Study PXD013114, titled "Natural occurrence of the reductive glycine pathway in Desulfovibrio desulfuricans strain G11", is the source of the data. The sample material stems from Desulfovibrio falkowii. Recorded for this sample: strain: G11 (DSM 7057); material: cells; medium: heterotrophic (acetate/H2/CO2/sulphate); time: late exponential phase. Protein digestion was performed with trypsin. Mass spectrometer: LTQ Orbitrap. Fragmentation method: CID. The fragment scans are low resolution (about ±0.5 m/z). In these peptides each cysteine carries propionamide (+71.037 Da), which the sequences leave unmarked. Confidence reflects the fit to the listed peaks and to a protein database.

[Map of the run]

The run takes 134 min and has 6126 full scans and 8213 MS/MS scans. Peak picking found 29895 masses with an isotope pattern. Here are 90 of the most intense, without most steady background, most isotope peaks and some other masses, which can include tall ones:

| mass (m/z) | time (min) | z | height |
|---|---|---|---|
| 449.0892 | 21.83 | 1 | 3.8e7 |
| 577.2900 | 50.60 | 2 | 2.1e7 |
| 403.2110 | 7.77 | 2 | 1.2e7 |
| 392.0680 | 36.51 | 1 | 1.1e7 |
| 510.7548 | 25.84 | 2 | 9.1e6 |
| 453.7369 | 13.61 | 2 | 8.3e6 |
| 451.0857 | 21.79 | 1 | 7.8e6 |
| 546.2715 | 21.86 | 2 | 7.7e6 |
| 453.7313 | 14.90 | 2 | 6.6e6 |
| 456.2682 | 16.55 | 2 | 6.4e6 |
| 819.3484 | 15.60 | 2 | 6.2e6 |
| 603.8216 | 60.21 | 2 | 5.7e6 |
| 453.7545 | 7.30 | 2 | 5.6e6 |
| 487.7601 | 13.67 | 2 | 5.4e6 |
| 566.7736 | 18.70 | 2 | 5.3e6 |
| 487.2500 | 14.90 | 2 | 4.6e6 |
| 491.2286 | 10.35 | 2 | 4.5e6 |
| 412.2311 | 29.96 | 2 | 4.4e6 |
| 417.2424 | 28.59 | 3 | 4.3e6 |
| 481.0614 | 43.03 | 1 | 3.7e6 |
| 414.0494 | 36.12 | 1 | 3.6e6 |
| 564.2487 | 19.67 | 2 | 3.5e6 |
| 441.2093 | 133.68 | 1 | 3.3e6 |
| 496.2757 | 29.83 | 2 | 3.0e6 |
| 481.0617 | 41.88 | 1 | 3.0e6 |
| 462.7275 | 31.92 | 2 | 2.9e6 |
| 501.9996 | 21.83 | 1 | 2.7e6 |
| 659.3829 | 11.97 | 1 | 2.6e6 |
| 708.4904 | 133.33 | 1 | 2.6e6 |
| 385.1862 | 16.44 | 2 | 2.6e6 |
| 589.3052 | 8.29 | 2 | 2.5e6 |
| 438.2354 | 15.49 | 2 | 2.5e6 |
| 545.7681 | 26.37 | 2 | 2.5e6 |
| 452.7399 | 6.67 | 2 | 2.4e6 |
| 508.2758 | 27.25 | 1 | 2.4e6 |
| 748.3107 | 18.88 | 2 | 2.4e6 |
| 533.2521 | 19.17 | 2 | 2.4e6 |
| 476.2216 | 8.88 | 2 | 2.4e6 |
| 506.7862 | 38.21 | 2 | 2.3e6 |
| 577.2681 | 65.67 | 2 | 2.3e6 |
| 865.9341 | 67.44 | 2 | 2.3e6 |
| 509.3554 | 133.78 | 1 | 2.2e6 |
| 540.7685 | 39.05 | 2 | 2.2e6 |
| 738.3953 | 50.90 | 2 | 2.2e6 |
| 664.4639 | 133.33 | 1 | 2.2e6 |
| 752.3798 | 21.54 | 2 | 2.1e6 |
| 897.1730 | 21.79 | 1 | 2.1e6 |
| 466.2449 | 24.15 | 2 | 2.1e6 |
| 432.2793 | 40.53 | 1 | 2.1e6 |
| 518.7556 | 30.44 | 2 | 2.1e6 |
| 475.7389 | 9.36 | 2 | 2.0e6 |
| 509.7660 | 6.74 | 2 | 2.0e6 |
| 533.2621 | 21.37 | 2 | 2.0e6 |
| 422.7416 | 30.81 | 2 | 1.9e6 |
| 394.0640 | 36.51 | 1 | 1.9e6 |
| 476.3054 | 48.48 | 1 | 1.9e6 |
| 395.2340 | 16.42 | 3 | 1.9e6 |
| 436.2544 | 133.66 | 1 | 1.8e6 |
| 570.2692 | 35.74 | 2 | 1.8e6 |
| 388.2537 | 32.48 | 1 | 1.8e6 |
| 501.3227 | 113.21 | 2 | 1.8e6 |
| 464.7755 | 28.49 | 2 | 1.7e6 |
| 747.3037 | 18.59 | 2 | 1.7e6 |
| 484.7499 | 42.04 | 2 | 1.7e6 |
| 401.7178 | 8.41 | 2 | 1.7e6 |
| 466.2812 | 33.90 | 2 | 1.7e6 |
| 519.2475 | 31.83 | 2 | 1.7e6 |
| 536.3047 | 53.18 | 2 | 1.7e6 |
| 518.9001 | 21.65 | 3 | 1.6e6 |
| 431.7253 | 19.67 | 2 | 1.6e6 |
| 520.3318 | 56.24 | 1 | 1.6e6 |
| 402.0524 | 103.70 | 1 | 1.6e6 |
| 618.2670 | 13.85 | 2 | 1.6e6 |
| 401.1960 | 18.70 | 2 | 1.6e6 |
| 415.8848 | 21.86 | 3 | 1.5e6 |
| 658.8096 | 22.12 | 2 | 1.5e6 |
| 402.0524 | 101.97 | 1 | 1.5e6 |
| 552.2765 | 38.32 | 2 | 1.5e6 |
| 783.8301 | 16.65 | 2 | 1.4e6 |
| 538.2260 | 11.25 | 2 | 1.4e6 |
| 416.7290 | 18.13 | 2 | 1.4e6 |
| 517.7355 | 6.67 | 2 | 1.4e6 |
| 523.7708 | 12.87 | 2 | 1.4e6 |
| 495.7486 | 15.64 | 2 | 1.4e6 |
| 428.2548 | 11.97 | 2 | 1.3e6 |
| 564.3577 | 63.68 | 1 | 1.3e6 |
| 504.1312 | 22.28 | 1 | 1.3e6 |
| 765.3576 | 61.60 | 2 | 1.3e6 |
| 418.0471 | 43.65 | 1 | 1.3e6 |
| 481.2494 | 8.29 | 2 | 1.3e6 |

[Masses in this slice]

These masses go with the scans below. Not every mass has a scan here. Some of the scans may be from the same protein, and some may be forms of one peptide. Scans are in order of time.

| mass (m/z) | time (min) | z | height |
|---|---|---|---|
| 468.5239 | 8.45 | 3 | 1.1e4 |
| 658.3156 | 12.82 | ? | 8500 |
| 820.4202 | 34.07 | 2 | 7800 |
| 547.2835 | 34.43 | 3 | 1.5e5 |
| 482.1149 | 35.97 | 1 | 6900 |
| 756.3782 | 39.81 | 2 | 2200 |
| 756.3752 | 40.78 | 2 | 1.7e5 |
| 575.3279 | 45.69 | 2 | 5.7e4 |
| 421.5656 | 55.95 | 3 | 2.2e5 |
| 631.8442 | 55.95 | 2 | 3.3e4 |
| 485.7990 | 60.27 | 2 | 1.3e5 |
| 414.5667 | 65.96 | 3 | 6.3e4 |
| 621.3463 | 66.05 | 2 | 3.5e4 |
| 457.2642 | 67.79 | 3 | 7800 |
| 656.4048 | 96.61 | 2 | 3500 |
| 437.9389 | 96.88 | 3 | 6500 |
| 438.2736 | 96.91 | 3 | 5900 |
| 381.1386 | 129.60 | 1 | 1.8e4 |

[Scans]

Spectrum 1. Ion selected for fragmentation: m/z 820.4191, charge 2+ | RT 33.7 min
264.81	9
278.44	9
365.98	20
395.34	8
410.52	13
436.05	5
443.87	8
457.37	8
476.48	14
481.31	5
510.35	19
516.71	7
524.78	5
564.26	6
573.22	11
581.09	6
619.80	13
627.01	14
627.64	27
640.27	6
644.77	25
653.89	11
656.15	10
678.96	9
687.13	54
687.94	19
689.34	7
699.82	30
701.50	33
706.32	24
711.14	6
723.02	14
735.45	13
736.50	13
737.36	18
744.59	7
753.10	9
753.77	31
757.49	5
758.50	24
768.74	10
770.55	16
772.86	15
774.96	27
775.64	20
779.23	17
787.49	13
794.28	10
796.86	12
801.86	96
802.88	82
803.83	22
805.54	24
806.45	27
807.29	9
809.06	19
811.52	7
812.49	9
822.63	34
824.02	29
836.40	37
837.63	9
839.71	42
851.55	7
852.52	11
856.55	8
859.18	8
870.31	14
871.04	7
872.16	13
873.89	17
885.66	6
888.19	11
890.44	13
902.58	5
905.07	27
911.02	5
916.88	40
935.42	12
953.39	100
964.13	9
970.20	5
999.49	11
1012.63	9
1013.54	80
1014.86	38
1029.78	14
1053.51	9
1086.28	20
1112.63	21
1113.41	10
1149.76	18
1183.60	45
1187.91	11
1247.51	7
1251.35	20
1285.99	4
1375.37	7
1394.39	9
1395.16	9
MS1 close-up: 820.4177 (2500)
Identified fragments: {"y6": 687.13, "y9 +PND": 1013.54, "y10 +V": 1112.63, "y11 +A": 1183.60, "b5": 457.37, "b7 +AV": 627.64, "b10 +PND": 953.39, "b6-H2O": 510.35, "b13-H2O": 1247.51, "p-H2O^2": 811.52, "y6 isotope": 687.94}
Proposed peptide: KGSAIAVPNDPTNEAR (prob. 0.90)
Source protein: MetQ/NlpA family ABC transporter substrate-binding protein (Defa_07750, A0ABQ0E6L2)

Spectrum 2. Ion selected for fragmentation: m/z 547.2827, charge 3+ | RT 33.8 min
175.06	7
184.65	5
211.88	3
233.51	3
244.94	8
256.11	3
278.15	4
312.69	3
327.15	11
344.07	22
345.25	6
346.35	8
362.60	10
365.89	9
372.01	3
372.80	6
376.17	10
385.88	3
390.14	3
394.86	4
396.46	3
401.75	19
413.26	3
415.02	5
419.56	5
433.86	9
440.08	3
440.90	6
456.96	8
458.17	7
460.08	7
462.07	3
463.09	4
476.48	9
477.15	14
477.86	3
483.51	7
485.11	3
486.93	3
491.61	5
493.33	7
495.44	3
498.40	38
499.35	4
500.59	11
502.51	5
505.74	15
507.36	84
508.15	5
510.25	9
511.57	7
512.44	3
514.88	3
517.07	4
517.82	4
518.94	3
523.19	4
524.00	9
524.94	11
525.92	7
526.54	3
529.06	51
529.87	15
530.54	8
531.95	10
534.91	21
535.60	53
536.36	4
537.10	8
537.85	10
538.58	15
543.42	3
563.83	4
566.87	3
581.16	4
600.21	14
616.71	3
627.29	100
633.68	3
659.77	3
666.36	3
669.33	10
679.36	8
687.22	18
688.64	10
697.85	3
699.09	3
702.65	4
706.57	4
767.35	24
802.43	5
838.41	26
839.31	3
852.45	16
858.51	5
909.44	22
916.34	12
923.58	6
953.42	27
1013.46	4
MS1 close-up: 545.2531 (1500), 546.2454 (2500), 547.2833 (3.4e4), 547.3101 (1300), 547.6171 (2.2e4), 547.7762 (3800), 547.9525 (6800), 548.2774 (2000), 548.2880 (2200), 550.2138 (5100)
The same neutral mass as scan 1, in a different charge state and at about the same time. Shared peaks include scan 1's b7, b10, y6 and y9.
Identified fragments: {"y1 +R": 175.06, "y6": 687.22, "y7^2 +D": 401.75, "y8 +N": 916.34, "y9 +P": 1013.46, "y9^2": 507.36, "b4": 344.07, "b7 +IAV": 627.29, "b8^2 +P": 362.60, "b9 +N": 838.41, "b10 +D": 953.42, "b10^2": 477.15, "y6-H2O": 669.33, "y9-H2O^2": 498.40, "b4-NH3": 327.15, "b6-H2O": 510.25, "b9 isotope": 839.31}
Proposed peptide: KGSAIAVPNDPTNEAR (prob. 0.99)
Source protein: MetQ/NlpA family ABC transporter substrate-binding protein (Defa_07750, A0ABQ0E6L2)

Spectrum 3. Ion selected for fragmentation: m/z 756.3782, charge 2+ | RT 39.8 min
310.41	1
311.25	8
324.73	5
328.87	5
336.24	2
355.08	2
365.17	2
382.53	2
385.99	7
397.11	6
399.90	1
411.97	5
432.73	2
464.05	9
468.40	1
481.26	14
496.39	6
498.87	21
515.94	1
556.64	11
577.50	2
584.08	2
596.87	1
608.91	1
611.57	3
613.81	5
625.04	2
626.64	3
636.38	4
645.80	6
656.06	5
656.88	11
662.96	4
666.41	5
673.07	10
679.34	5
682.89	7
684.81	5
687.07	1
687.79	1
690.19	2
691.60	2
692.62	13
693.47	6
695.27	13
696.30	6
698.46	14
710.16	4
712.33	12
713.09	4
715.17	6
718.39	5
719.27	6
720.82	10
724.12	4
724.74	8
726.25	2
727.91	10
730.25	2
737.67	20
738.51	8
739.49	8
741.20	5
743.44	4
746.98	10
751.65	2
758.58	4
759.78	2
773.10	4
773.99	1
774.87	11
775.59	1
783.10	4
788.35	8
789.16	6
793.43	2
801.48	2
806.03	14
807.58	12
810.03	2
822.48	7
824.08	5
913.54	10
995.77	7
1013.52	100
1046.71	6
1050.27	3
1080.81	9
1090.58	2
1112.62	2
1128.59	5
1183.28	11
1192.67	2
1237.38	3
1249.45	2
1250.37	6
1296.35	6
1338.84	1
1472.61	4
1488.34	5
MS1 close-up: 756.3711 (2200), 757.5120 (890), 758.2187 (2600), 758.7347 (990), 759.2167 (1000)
Compared with scan 1, the neutral mass is about 128.08 Da lighter. Shared peaks include scan 1's y9 and y11. Shifted by that mass: scan 1's b5 to 328.87 (b4 here).
Identified fragments: {"y9": 1013.52, "y10^2 +V": 556.64, "y11 +A": 1183.28, "y12 +I": 1296.35, "y14^2 +SA": 727.91, "b4": 328.87, "b6 +AV": 498.87, "b8 +PN": 710.16, "b6-H2O": 481.26, "p-H2O^2": 746.98}
Proposed peptide: GSAIAVPNDPTNEAR (prob. 0.99)
Source protein: MetQ/NlpA family ABC transporter substrate-binding protein (Defa_07750, A0ABQ0E6L2)

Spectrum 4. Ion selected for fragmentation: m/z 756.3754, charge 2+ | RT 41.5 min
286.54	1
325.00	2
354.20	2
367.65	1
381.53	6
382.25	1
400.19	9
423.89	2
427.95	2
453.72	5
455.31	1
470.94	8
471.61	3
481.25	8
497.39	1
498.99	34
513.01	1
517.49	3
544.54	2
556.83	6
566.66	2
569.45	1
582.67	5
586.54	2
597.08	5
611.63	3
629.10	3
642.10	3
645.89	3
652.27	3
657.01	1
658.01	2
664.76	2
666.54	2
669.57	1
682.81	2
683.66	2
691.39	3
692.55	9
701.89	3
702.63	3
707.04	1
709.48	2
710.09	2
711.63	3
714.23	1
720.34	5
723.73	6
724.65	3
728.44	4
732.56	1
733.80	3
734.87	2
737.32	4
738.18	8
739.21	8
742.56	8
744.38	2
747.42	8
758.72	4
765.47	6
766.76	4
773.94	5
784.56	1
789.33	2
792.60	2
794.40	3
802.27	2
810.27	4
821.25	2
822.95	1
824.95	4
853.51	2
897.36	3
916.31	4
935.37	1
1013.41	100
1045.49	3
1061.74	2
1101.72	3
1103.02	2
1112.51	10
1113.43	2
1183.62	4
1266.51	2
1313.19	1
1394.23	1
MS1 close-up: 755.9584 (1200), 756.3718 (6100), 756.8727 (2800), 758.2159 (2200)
Same precursor as scan 3, but 2 min later. The peaks in common include that scan's b6, y9, y10^2 and y11.
Identified fragments: {"y7": 802.27, "y8 +N": 916.31, "y9 +P": 1013.41, "y10 +V": 1112.51, "y10^2": 556.83, "y11 +A": 1183.62, "b5": 400.19, "b6 +V": 498.99, "b6-H2O": 481.25, "b8-H2O": 692.55, "p-H2O^2": 747.42, "y10 isotope": 1113.43}
Proposed peptide: GSAIAVPNDPTNEAR (prob. 0.99)
Source protein: MetQ/NlpA family ABC transporter substrate-binding protein (Defa_07750, A0ABQ0E6L2)

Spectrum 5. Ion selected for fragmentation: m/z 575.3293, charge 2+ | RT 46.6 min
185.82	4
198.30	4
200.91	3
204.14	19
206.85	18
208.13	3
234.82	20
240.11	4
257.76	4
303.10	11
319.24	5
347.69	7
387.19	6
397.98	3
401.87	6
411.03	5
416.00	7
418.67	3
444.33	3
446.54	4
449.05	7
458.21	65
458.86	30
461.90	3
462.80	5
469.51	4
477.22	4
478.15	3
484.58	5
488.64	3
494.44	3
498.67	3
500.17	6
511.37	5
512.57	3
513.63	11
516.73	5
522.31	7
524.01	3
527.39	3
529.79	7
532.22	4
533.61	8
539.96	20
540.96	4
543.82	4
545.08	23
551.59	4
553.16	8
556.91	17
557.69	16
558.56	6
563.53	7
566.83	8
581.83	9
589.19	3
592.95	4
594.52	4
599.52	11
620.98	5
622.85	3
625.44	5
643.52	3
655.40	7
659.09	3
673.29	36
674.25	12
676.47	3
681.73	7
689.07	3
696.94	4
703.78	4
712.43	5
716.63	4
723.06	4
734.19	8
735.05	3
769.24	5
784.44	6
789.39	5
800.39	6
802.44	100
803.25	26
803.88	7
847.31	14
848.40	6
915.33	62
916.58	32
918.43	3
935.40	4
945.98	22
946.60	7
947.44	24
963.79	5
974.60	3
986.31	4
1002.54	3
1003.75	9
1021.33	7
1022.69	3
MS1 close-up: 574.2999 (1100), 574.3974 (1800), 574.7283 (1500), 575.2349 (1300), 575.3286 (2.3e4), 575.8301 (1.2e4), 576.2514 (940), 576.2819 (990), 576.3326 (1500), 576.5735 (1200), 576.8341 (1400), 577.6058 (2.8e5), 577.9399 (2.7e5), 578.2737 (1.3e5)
Identified fragments: {"y2 +GK": 204.14, "y3 +V": 303.10, "y5 +EL": 545.08, "y6 +K": 673.29, "y7 +E": 802.44, "y8 +I": 915.33, "y8^2": 458.21, "y9^2 +Y": 539.96, "b2 +AY": 234.82, "b4 +IE": 477.22, "b6 +KE": 734.19, "b7 +L": 847.31, "y7-H2O": 784.44, "a2": 206.85, "y6 isotope": 674.25, "b6 isotope": 735.05, "y7 isotope": 803.25, "b7 isotope": 848.40}
Proposed peptide: AYIEKELVGK (prob. 0.99)
Source protein: MetQ/NlpA family ABC transporter substrate-binding protein (Defa_07750, A0ABQ0E6L2)

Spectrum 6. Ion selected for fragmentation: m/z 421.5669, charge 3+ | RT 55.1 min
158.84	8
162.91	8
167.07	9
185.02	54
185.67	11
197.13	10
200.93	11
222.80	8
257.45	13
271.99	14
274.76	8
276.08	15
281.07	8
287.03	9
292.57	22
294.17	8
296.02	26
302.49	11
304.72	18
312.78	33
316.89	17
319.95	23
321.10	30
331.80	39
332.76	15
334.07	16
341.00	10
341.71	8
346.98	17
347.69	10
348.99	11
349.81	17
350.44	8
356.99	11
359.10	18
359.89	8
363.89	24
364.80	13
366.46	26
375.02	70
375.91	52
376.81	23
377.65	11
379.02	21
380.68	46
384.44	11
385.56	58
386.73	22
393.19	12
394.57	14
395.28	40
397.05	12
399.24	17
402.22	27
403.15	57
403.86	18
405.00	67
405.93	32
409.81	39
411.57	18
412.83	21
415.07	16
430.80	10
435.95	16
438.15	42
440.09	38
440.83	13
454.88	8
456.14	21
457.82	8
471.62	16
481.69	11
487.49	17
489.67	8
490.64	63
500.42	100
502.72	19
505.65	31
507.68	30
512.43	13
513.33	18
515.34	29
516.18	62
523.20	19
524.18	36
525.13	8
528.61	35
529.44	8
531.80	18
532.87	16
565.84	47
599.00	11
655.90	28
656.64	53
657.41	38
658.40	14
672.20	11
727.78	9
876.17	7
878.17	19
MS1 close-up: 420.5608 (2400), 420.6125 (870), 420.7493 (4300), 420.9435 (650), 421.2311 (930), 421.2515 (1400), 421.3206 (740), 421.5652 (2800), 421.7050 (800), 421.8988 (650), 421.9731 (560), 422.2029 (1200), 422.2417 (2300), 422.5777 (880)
Identified fragments: {"y2 +PR": 271.99, "y4 +QL": 513.33, "b5^2": 304.72, "b8^2 +AAQ": 440.09, "y7^2 or y3": 385.56}
Proposed peptide: IHELDAAQLPR (prob. 0.80)
Source protein: MetQ/NlpA family ABC transporter substrate-binding protein (Defa_07750, A0ABQ0E6L2), if the peptide is right

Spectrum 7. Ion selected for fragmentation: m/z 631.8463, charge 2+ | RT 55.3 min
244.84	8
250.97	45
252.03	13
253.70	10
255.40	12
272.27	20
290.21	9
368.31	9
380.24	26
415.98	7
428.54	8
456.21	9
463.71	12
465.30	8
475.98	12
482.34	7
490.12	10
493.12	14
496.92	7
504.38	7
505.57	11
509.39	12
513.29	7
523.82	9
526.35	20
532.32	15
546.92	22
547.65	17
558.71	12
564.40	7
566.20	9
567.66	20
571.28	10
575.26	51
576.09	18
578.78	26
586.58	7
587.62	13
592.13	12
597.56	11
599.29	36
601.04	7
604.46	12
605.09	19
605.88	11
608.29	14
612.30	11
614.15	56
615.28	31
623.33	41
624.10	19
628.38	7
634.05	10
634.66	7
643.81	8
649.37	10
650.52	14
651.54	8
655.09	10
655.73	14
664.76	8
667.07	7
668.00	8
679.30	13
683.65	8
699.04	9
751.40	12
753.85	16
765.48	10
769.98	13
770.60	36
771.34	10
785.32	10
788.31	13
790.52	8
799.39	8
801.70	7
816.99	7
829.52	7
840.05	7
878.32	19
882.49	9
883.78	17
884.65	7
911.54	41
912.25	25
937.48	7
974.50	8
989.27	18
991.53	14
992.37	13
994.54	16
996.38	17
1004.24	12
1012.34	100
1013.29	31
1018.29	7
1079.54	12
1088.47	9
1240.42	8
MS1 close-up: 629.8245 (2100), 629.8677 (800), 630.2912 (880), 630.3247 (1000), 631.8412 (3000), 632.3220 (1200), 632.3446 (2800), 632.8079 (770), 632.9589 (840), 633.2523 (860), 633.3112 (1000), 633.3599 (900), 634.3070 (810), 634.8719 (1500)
Identified fragments: {"y2 +PR": 272.27, "y4 +QL": 513.29, "y7 +DAA": 770.60, "y9 +EL": 1012.34, "y10^2 +H": 575.26, "b2 +IH": 250.97, "b3 +E": 380.24, "b4 +L": 493.12, "b5 +D": 608.29, "b6 +A": 679.30, "b8 +AQ": 878.32, "b9 +L": 991.53, "b10 +P": 1088.47, "y3-NH3": 368.31, "b9-NH3": 974.50, "a4": 465.30, "y9 isotope": 1013.29}
Proposed peptide: IHELDAAQLPR (prob. 0.99)
Source protein: MetQ/NlpA family ABC transporter substrate-binding protein (Defa_07750, A0ABQ0E6L2)

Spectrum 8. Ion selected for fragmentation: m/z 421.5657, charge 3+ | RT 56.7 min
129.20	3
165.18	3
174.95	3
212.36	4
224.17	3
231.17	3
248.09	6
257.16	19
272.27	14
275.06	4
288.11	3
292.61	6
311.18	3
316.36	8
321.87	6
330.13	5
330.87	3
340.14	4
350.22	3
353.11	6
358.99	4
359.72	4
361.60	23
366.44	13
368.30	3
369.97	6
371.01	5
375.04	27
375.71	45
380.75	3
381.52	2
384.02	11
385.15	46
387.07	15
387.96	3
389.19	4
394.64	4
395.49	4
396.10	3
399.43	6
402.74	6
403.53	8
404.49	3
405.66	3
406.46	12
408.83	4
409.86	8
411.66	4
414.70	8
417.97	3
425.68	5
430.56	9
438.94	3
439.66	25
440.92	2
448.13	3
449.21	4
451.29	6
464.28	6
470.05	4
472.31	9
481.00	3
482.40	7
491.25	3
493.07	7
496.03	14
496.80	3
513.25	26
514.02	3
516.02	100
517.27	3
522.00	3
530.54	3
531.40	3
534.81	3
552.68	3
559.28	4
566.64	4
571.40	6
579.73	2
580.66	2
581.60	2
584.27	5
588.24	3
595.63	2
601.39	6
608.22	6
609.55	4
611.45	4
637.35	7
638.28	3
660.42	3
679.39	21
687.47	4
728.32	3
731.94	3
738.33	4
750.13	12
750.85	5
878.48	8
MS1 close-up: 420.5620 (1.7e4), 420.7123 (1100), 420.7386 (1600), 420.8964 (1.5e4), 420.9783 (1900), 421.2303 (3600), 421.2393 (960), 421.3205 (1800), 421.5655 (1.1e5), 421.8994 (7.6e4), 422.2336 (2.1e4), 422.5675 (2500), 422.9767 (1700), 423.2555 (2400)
The same neutral mass as scan 7, at another charge. Recurring here: scan 7's b5, b6, b8, y2 and y4.
Identified fragments: {"y2 +PR": 272.27, "y3 +L": 385.15, "y4 +Q": 513.25, "y4^2": 257.16, "y5 +A": 584.27, "y10^3": 384.02, "b5": 608.22, "b6 +A": 679.39, "b7 +A": 750.13, "b7^2": 375.71, "b8 +Q": 878.48, "b8^2": 439.66}
Proposed peptide: IHELDAAQLPR (prob. 0.99)
Source protein: MetQ/NlpA family ABC transporter substrate-binding protein (Defa_07750, A0ABQ0E6L2)

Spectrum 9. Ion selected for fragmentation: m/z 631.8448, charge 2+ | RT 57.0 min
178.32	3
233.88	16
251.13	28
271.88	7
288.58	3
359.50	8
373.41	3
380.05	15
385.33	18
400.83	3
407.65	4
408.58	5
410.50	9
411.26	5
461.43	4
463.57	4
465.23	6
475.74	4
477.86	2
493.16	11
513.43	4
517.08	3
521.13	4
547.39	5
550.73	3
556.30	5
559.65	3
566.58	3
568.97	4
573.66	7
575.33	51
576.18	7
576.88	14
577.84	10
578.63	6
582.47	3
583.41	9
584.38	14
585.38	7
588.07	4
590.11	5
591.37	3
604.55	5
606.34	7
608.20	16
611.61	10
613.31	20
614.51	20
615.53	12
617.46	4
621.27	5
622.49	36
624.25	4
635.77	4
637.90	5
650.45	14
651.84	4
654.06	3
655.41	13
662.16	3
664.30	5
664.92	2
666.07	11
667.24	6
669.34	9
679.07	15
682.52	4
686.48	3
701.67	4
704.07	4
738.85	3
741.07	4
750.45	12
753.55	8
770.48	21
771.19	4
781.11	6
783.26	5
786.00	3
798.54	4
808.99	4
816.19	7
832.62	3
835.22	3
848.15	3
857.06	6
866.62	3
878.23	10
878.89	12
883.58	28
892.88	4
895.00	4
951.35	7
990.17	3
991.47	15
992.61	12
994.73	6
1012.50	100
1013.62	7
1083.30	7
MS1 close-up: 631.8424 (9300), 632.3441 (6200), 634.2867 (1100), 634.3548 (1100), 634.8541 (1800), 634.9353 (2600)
Same neutral mass as scan 8, in a different charge state and at about the same time. Recurring here: that scan's b5, b7, b8, y3, y4 and y5.
Identified fragments: {"y3 +LPR": 385.33, "y4 +Q": 513.43, "y5 +A": 584.38, "y6 +A": 655.41, "y7 +D": 770.48, "y8 +L": 883.58, "y9 +E": 1012.50, "y10^2 +H": 575.33, "b2 +IH": 251.13, "b3 +E": 380.05, "b4 +L": 493.16, "b5 +D": 608.20, "b7 +AA": 750.45, "b8 +Q": 878.23, "b9 +L": 991.47, "a4": 465.23, "p-H2O^2": 622.49, "y5 isotope": 585.38, "y9 isotope": 1013.62}
Proposed peptide: IHELDAAQLPR (prob. 0.99)
Source protein: MetQ/NlpA family ABC transporter substrate-binding protein (Defa_07750, A0ABQ0E6L2)

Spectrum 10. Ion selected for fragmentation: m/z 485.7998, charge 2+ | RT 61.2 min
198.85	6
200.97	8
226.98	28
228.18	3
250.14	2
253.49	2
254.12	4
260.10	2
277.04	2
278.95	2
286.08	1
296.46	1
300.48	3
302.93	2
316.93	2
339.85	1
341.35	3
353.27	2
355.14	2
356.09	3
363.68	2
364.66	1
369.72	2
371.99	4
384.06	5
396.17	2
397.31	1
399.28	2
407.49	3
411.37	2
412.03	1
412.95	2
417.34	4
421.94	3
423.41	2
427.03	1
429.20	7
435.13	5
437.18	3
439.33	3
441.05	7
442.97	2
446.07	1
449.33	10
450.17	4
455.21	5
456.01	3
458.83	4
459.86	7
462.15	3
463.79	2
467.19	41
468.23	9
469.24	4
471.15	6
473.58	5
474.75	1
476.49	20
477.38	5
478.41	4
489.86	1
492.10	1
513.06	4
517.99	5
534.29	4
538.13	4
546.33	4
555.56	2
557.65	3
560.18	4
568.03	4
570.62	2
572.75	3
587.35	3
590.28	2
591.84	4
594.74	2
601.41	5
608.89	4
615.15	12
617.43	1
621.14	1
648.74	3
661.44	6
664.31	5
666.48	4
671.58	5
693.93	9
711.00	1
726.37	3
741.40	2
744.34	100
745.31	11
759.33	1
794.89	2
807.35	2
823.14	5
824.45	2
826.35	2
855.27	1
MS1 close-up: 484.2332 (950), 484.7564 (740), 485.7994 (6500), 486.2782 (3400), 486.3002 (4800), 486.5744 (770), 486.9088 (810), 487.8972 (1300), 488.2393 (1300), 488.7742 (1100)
Identified fragments: {"y2 +IK": 260.10, "y6": 615.15, "y7 +E": 744.34, "b2 +LL": 226.98, "p-H2O^2": 476.49, "y7 isotope": 745.31}
Proposed peptide: LLEANGIIK (prob. 0.45)
Source protein: MetQ/NlpA family ABC transporter substrate-binding protein (Defa_07750, A0ABQ0E6L2), if the peptide is right

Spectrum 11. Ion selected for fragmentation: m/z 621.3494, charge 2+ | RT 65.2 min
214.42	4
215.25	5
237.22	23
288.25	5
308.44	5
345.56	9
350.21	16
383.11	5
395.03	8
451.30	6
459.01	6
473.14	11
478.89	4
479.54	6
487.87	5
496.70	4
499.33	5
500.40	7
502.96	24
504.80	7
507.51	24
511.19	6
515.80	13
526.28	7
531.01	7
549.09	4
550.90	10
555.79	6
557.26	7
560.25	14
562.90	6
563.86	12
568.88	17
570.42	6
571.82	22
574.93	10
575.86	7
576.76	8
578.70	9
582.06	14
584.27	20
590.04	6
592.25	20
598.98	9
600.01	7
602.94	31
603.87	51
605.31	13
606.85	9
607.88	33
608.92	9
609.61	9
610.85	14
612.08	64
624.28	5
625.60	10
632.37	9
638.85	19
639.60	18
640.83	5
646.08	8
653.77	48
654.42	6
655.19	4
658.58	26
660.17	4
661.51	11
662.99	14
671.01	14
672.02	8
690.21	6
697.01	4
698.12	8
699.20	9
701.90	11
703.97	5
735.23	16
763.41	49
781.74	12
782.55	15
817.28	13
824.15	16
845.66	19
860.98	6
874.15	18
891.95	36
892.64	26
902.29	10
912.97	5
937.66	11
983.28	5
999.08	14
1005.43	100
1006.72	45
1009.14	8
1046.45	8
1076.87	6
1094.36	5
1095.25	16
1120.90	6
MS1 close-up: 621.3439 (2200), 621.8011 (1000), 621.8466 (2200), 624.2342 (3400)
Identified fragments: {"y7": 763.41, "y8 +E": 892.64, "y9 +I": 1005.43, "y10^2 +H": 571.82, "b2 +VH": 237.22, "b3 +I": 350.21, "b8": 845.66, "a4": 451.30, "p-H2O^2": 612.08}
Proposed peptide: VHIEPLGVYSK (prob. 0.99)
Source protein: MetQ/NlpA family ABC transporter substrate-binding protein (Defa_07750, A0ABQ0E6L2)

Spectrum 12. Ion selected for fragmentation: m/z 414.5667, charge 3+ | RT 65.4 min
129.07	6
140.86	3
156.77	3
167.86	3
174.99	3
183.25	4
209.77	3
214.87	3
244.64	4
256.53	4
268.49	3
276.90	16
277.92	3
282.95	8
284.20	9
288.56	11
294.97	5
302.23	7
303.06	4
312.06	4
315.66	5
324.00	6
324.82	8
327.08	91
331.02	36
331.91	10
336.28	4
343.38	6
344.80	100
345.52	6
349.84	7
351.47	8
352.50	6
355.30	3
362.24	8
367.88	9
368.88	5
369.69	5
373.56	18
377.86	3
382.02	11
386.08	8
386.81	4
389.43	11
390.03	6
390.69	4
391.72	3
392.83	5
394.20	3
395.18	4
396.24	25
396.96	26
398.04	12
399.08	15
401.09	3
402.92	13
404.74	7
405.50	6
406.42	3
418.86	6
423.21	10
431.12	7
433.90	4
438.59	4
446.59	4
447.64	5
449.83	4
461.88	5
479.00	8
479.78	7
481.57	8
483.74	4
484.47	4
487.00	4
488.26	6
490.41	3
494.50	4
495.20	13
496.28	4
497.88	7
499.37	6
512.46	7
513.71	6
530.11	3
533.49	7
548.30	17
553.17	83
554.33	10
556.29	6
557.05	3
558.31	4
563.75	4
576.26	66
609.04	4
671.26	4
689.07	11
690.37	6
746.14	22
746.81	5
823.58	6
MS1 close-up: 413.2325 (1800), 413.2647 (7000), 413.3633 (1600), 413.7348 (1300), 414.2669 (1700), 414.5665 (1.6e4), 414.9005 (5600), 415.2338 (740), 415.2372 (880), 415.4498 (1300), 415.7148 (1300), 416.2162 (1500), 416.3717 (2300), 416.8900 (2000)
Identified fragments: {"y3 +YSK": 396.96, "y5 +GV": 553.17, "y5^2": 276.90, "y7^2 +PL": 382.02, "b4": 479.00, "b5 +P": 576.26, "b5^2": 288.56, "b6 +L": 689.07, "b6^2": 344.80, "b7 +G": 746.14, "b8^2 +V": 423.21, "b10^2 +YS": 548.30, "y5 isotope": 554.33}
Proposed peptide: VHIEPLGVYSK (prob. 0.95)
Source protein: MetQ/NlpA family ABC transporter substrate-binding protein (Defa_07750, A0ABQ0E6L2)

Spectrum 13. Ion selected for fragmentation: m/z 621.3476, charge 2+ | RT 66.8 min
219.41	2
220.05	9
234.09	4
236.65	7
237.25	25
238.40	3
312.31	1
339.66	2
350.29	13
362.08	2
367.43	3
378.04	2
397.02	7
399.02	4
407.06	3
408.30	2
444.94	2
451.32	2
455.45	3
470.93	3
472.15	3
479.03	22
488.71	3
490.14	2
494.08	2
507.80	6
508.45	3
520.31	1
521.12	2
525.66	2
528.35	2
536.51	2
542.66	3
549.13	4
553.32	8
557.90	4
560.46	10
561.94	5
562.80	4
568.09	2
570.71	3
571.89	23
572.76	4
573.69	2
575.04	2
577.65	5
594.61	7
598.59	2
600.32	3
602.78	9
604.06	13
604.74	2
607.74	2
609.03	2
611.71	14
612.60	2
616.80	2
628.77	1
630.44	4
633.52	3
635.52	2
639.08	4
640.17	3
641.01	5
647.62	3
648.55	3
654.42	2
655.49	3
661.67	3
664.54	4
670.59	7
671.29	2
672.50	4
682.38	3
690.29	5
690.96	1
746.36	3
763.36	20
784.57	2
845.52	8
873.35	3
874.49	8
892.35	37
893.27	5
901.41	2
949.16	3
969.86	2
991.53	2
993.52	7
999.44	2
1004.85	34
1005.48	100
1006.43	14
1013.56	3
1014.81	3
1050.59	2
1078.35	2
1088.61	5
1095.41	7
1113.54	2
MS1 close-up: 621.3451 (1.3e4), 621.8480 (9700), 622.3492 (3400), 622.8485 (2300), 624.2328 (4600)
The same precursor as scan 11, but 2 min later. Shared peaks include that scan's b2, b3, b8, y7, y8, y9 and y10^2.
Identified fragments: {"y2 +SK": 234.09, "y3 +Y": 397.02, "y5 +GV": 553.32, "y7 +PL": 763.36, "y8 +E": 892.35, "y9 +I": 1005.48, "y10^2 +H": 571.89, "b2 +VH": 237.25, "b3 +I": 350.29, "b8": 845.52, "b10 +YS": 1095.41, "y8-H2O": 874.49, "b2-NH3": 220.05, "b4 or y4-NH3": 479.03, "y8 isotope": 893.27, "y9 isotope": 1006.43}
Proposed peptide: VHIEPLGVYSK (prob. 0.99)
Source protein: MetQ/NlpA family ABC transporter substrate-binding protein (Defa_07750, A0ABQ0E6L2)

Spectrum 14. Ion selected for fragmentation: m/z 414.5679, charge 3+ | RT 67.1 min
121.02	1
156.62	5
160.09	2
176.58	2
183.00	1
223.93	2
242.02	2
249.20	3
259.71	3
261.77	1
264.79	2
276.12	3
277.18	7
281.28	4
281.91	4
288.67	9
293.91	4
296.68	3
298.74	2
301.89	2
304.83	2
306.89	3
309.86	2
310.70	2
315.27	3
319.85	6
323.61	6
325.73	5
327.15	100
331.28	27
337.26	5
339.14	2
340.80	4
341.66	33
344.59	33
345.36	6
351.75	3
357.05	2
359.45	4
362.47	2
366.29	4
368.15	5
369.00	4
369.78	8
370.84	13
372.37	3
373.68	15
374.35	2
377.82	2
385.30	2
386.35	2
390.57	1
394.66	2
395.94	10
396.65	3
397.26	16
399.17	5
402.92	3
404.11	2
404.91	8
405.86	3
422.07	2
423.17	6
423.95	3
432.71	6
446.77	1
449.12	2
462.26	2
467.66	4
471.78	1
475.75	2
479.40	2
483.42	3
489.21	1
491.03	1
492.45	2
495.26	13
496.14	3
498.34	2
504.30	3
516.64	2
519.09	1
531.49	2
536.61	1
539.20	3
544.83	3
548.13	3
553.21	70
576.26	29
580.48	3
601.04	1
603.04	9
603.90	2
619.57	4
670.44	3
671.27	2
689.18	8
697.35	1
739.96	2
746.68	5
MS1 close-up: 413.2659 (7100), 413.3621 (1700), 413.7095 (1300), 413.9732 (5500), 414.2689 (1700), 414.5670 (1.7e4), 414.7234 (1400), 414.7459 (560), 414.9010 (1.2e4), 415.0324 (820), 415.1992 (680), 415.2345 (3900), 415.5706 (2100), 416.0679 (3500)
The same precursor as scan 12, but 2 min later. The peaks in common include scan 12's b5, b5^2, b6, y3 and y5.
Identified fragments: {"y3 +YSK": 397.26, "y5 +GV": 553.21, "b5": 576.26, "b5^2": 288.67, "b6 +L": 689.18}
Proposed peptide: VHIEPLGVYSK (prob. 0.99)
Source protein: MetQ/NlpA family ABC transporter substrate-binding protein (Defa_07750, A0ABQ0E6L2)

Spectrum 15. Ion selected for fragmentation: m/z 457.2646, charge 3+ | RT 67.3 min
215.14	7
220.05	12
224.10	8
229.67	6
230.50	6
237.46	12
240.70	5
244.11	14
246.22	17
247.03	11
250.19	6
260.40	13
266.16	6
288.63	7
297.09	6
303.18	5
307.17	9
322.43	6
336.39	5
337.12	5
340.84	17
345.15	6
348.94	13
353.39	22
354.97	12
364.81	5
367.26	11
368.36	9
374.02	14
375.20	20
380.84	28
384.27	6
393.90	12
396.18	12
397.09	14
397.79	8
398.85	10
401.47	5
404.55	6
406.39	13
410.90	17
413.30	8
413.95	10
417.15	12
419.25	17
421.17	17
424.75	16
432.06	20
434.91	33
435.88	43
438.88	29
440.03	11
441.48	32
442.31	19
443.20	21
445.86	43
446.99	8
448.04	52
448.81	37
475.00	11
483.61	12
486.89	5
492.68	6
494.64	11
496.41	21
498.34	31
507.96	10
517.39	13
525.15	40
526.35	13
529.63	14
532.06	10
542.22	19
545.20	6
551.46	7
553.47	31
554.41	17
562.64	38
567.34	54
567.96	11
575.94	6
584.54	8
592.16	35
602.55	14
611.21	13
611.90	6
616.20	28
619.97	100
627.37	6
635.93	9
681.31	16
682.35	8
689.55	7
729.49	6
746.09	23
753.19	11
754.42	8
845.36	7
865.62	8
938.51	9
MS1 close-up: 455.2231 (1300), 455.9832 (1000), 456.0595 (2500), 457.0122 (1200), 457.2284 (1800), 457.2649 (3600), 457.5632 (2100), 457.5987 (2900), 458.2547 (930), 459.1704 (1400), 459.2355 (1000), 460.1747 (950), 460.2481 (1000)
Compared with scan 14, the neutral mass is about 128.09 Da heavier. Recurring here: that scan's b6. Shifted by that mass: that scan's y3 to 525.15 (y4 here), y5 to 681.31 (y6 here).
Identified fragments: {"y4": 525.15, "y6 +GV": 681.31, "y7^2 +L": 397.79, "y10^2 +IEP": 567.34, "y11^2 +H": 635.93, "b6": 689.55, "b7^2 +G": 374.02, "b8 +V": 845.36, "y6 isotope": 682.35}
Proposed peptide: VHIEPLGVYSKK (prob. 0.99)
Source protein: MetQ/NlpA family ABC transporter substrate-binding protein (Defa_07750, A0ABQ0E6L2)

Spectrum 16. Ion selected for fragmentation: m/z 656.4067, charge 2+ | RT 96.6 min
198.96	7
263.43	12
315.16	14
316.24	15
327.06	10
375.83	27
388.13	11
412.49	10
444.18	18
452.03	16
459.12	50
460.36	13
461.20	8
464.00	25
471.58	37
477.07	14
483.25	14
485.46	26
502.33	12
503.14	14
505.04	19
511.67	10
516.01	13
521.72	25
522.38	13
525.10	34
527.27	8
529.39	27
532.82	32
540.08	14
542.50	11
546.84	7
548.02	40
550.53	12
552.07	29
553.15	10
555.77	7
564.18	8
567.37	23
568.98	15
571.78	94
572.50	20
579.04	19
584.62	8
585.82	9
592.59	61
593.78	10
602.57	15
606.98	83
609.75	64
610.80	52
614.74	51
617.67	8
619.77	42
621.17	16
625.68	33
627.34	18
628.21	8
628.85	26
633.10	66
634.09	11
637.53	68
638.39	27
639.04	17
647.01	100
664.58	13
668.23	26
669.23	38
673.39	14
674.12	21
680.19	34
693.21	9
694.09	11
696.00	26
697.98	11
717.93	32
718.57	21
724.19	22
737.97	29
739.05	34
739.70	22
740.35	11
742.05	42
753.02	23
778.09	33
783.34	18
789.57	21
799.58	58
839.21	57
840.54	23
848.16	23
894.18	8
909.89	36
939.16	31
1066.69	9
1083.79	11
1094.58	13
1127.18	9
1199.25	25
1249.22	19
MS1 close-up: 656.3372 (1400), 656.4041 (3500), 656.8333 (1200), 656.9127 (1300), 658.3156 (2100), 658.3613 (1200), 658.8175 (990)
Identified fragments: {"y4": 444.18, "y6 +KP": 669.23, "y7 +A": 740.35, "y9^2 +LV": 477.07, "y10 +M": 1083.79, "y10^2": 542.50, "b5": 572.50, "b10": 1094.58, "b10^2": 548.02, "y10-NH3 or a10": 1066.69, "p-H2O^2": 647.01}
Proposed peptide: DIMLVAKPLLAK (prob. 0.45)
Source protein: MetQ/NlpA family ABC transporter substrate-binding protein (Defa_07750, A0ABQ0E6L2), if the peptide is right

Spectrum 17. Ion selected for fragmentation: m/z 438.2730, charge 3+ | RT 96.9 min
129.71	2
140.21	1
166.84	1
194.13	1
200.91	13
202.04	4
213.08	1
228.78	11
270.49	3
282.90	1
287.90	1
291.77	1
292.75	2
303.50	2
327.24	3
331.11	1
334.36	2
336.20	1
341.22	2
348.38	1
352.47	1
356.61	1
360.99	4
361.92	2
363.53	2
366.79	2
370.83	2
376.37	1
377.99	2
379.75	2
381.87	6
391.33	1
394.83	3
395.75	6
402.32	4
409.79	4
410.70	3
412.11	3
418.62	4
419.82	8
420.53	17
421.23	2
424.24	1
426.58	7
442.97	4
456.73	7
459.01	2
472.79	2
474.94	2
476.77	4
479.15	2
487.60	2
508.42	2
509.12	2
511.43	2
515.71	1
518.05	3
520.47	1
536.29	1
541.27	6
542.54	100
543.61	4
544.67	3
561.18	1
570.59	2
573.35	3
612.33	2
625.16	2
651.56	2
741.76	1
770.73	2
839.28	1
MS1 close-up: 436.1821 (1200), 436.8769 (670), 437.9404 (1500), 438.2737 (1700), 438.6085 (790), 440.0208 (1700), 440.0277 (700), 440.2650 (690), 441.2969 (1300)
Identified fragments: {"y5": 541.27, "y8^2 +VAK": 420.53, "y9^2 +L": 476.77, "y10^2 +M": 542.54, "a2 or y2-NH3": 200.91}
Proposed peptide: DIMLVAKPLLAK isolated at M+1 (prob. 0.90)
Source protein: MetQ/NlpA family ABC transporter substrate-binding protein (Defa_07750, A0ABQ0E6L2)

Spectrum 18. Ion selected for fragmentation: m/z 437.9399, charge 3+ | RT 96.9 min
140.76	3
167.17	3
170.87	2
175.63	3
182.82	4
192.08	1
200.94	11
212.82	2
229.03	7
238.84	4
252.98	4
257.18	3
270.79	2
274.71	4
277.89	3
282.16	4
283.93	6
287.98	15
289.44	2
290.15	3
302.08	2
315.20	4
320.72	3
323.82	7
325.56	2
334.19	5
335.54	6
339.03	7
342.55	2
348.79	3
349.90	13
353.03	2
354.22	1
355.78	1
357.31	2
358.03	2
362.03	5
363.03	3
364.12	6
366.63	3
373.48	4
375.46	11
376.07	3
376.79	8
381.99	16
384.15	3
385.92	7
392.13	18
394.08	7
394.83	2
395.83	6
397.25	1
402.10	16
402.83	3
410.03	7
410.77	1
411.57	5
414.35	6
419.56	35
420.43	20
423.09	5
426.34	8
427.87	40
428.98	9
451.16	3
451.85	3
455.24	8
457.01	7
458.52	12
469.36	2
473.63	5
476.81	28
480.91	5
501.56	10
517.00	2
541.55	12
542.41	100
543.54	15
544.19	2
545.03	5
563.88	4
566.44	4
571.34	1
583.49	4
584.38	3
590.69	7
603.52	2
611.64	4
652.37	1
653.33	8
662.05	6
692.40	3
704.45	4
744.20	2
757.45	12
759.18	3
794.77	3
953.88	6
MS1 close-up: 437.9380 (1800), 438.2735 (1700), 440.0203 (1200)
Identified fragments: {"y5": 541.55, "y9^2": 476.81, "y10^2 +M": 542.41, "b2 +DI": 229.03, "a2 or y2-NH3": 200.94, "y4-H2O or b8-NH3^2": 426.34}
Proposed peptide: DIMLVAKPLLAK (prob. 0.25)
Source protein: MetQ/NlpA family ABC transporter substrate-binding protein (Defa_07750, A0ABQ0E6L2), if the peptide is right

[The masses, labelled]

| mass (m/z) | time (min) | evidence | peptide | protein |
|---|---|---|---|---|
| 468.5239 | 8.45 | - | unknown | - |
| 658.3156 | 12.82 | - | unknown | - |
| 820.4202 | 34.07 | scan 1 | KGSAIAVPNDPTNEAR | MetQ/NlpA family ABC transporter substrate-binding protein (A0ABQ0E6L2) |
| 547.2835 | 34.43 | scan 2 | KGSAIAVPNDPTNEAR | MetQ/NlpA family ABC transporter substrate-binding protein (A0ABQ0E6L2) |
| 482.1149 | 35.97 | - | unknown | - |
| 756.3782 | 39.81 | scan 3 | GSAIAVPNDPTNEAR | MetQ/NlpA family ABC transporter substrate-binding protein (A0ABQ0E6L2) |
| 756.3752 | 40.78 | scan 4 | GSAIAVPNDPTNEAR | MetQ/NlpA family ABC transporter substrate-binding protein (A0ABQ0E6L2) |
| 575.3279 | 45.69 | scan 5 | AYIEKELVGK | MetQ/NlpA family ABC transporter substrate-binding protein (A0ABQ0E6L2) |
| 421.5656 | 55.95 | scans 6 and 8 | IHELDAAQLPR | MetQ/NlpA family ABC transporter substrate-binding protein (A0ABQ0E6L2) |
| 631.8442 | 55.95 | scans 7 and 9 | IHELDAAQLPR | MetQ/NlpA family ABC transporter substrate-binding protein (A0ABQ0E6L2) |
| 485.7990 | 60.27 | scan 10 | LLEANGIIK (only a guess) | MetQ/NlpA family ABC transporter substrate-binding protein (A0ABQ0E6L2), if the peptide is right |
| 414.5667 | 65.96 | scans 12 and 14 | VHIEPLGVYSK | MetQ/NlpA family ABC transporter substrate-binding protein (A0ABQ0E6L2) |
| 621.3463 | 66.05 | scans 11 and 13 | VHIEPLGVYSK | MetQ/NlpA family ABC transporter substrate-binding protein (A0ABQ0E6L2) |
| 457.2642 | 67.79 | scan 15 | VHIEPLGVYSKK | MetQ/NlpA family ABC transporter substrate-binding protein (A0ABQ0E6L2) |
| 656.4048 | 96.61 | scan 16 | DIMLVAKPLLAK (only a guess) | MetQ/NlpA family ABC transporter substrate-binding protein (A0ABQ0E6L2), if the peptide is right |
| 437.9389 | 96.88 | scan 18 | DIMLVAKPLLAK (only a guess) | MetQ/NlpA family ABC transporter substrate-binding protein (A0ABQ0E6L2), if the peptide is right |
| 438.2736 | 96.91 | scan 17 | DIMLVAKPLLAK isolated at M+1 | MetQ/NlpA family ABC transporter substrate-binding protein (A0ABQ0E6L2) |
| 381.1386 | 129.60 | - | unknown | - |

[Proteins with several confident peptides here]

- Scans 1, 2, 3, 4, 5, 7, 8, 9, 11, 12, 13, 14, 15 and 17: 7 peptides of MetQ/NlpA family ABC transporter substrate-binding protein (Defa_07750, A0ABQ0E6L2). These scans cover residues 35-46, 99-110, 119-134, 167-177 and 243-252 of its 258 residues. Scans 6, 10, 16 and 18 may belong here too.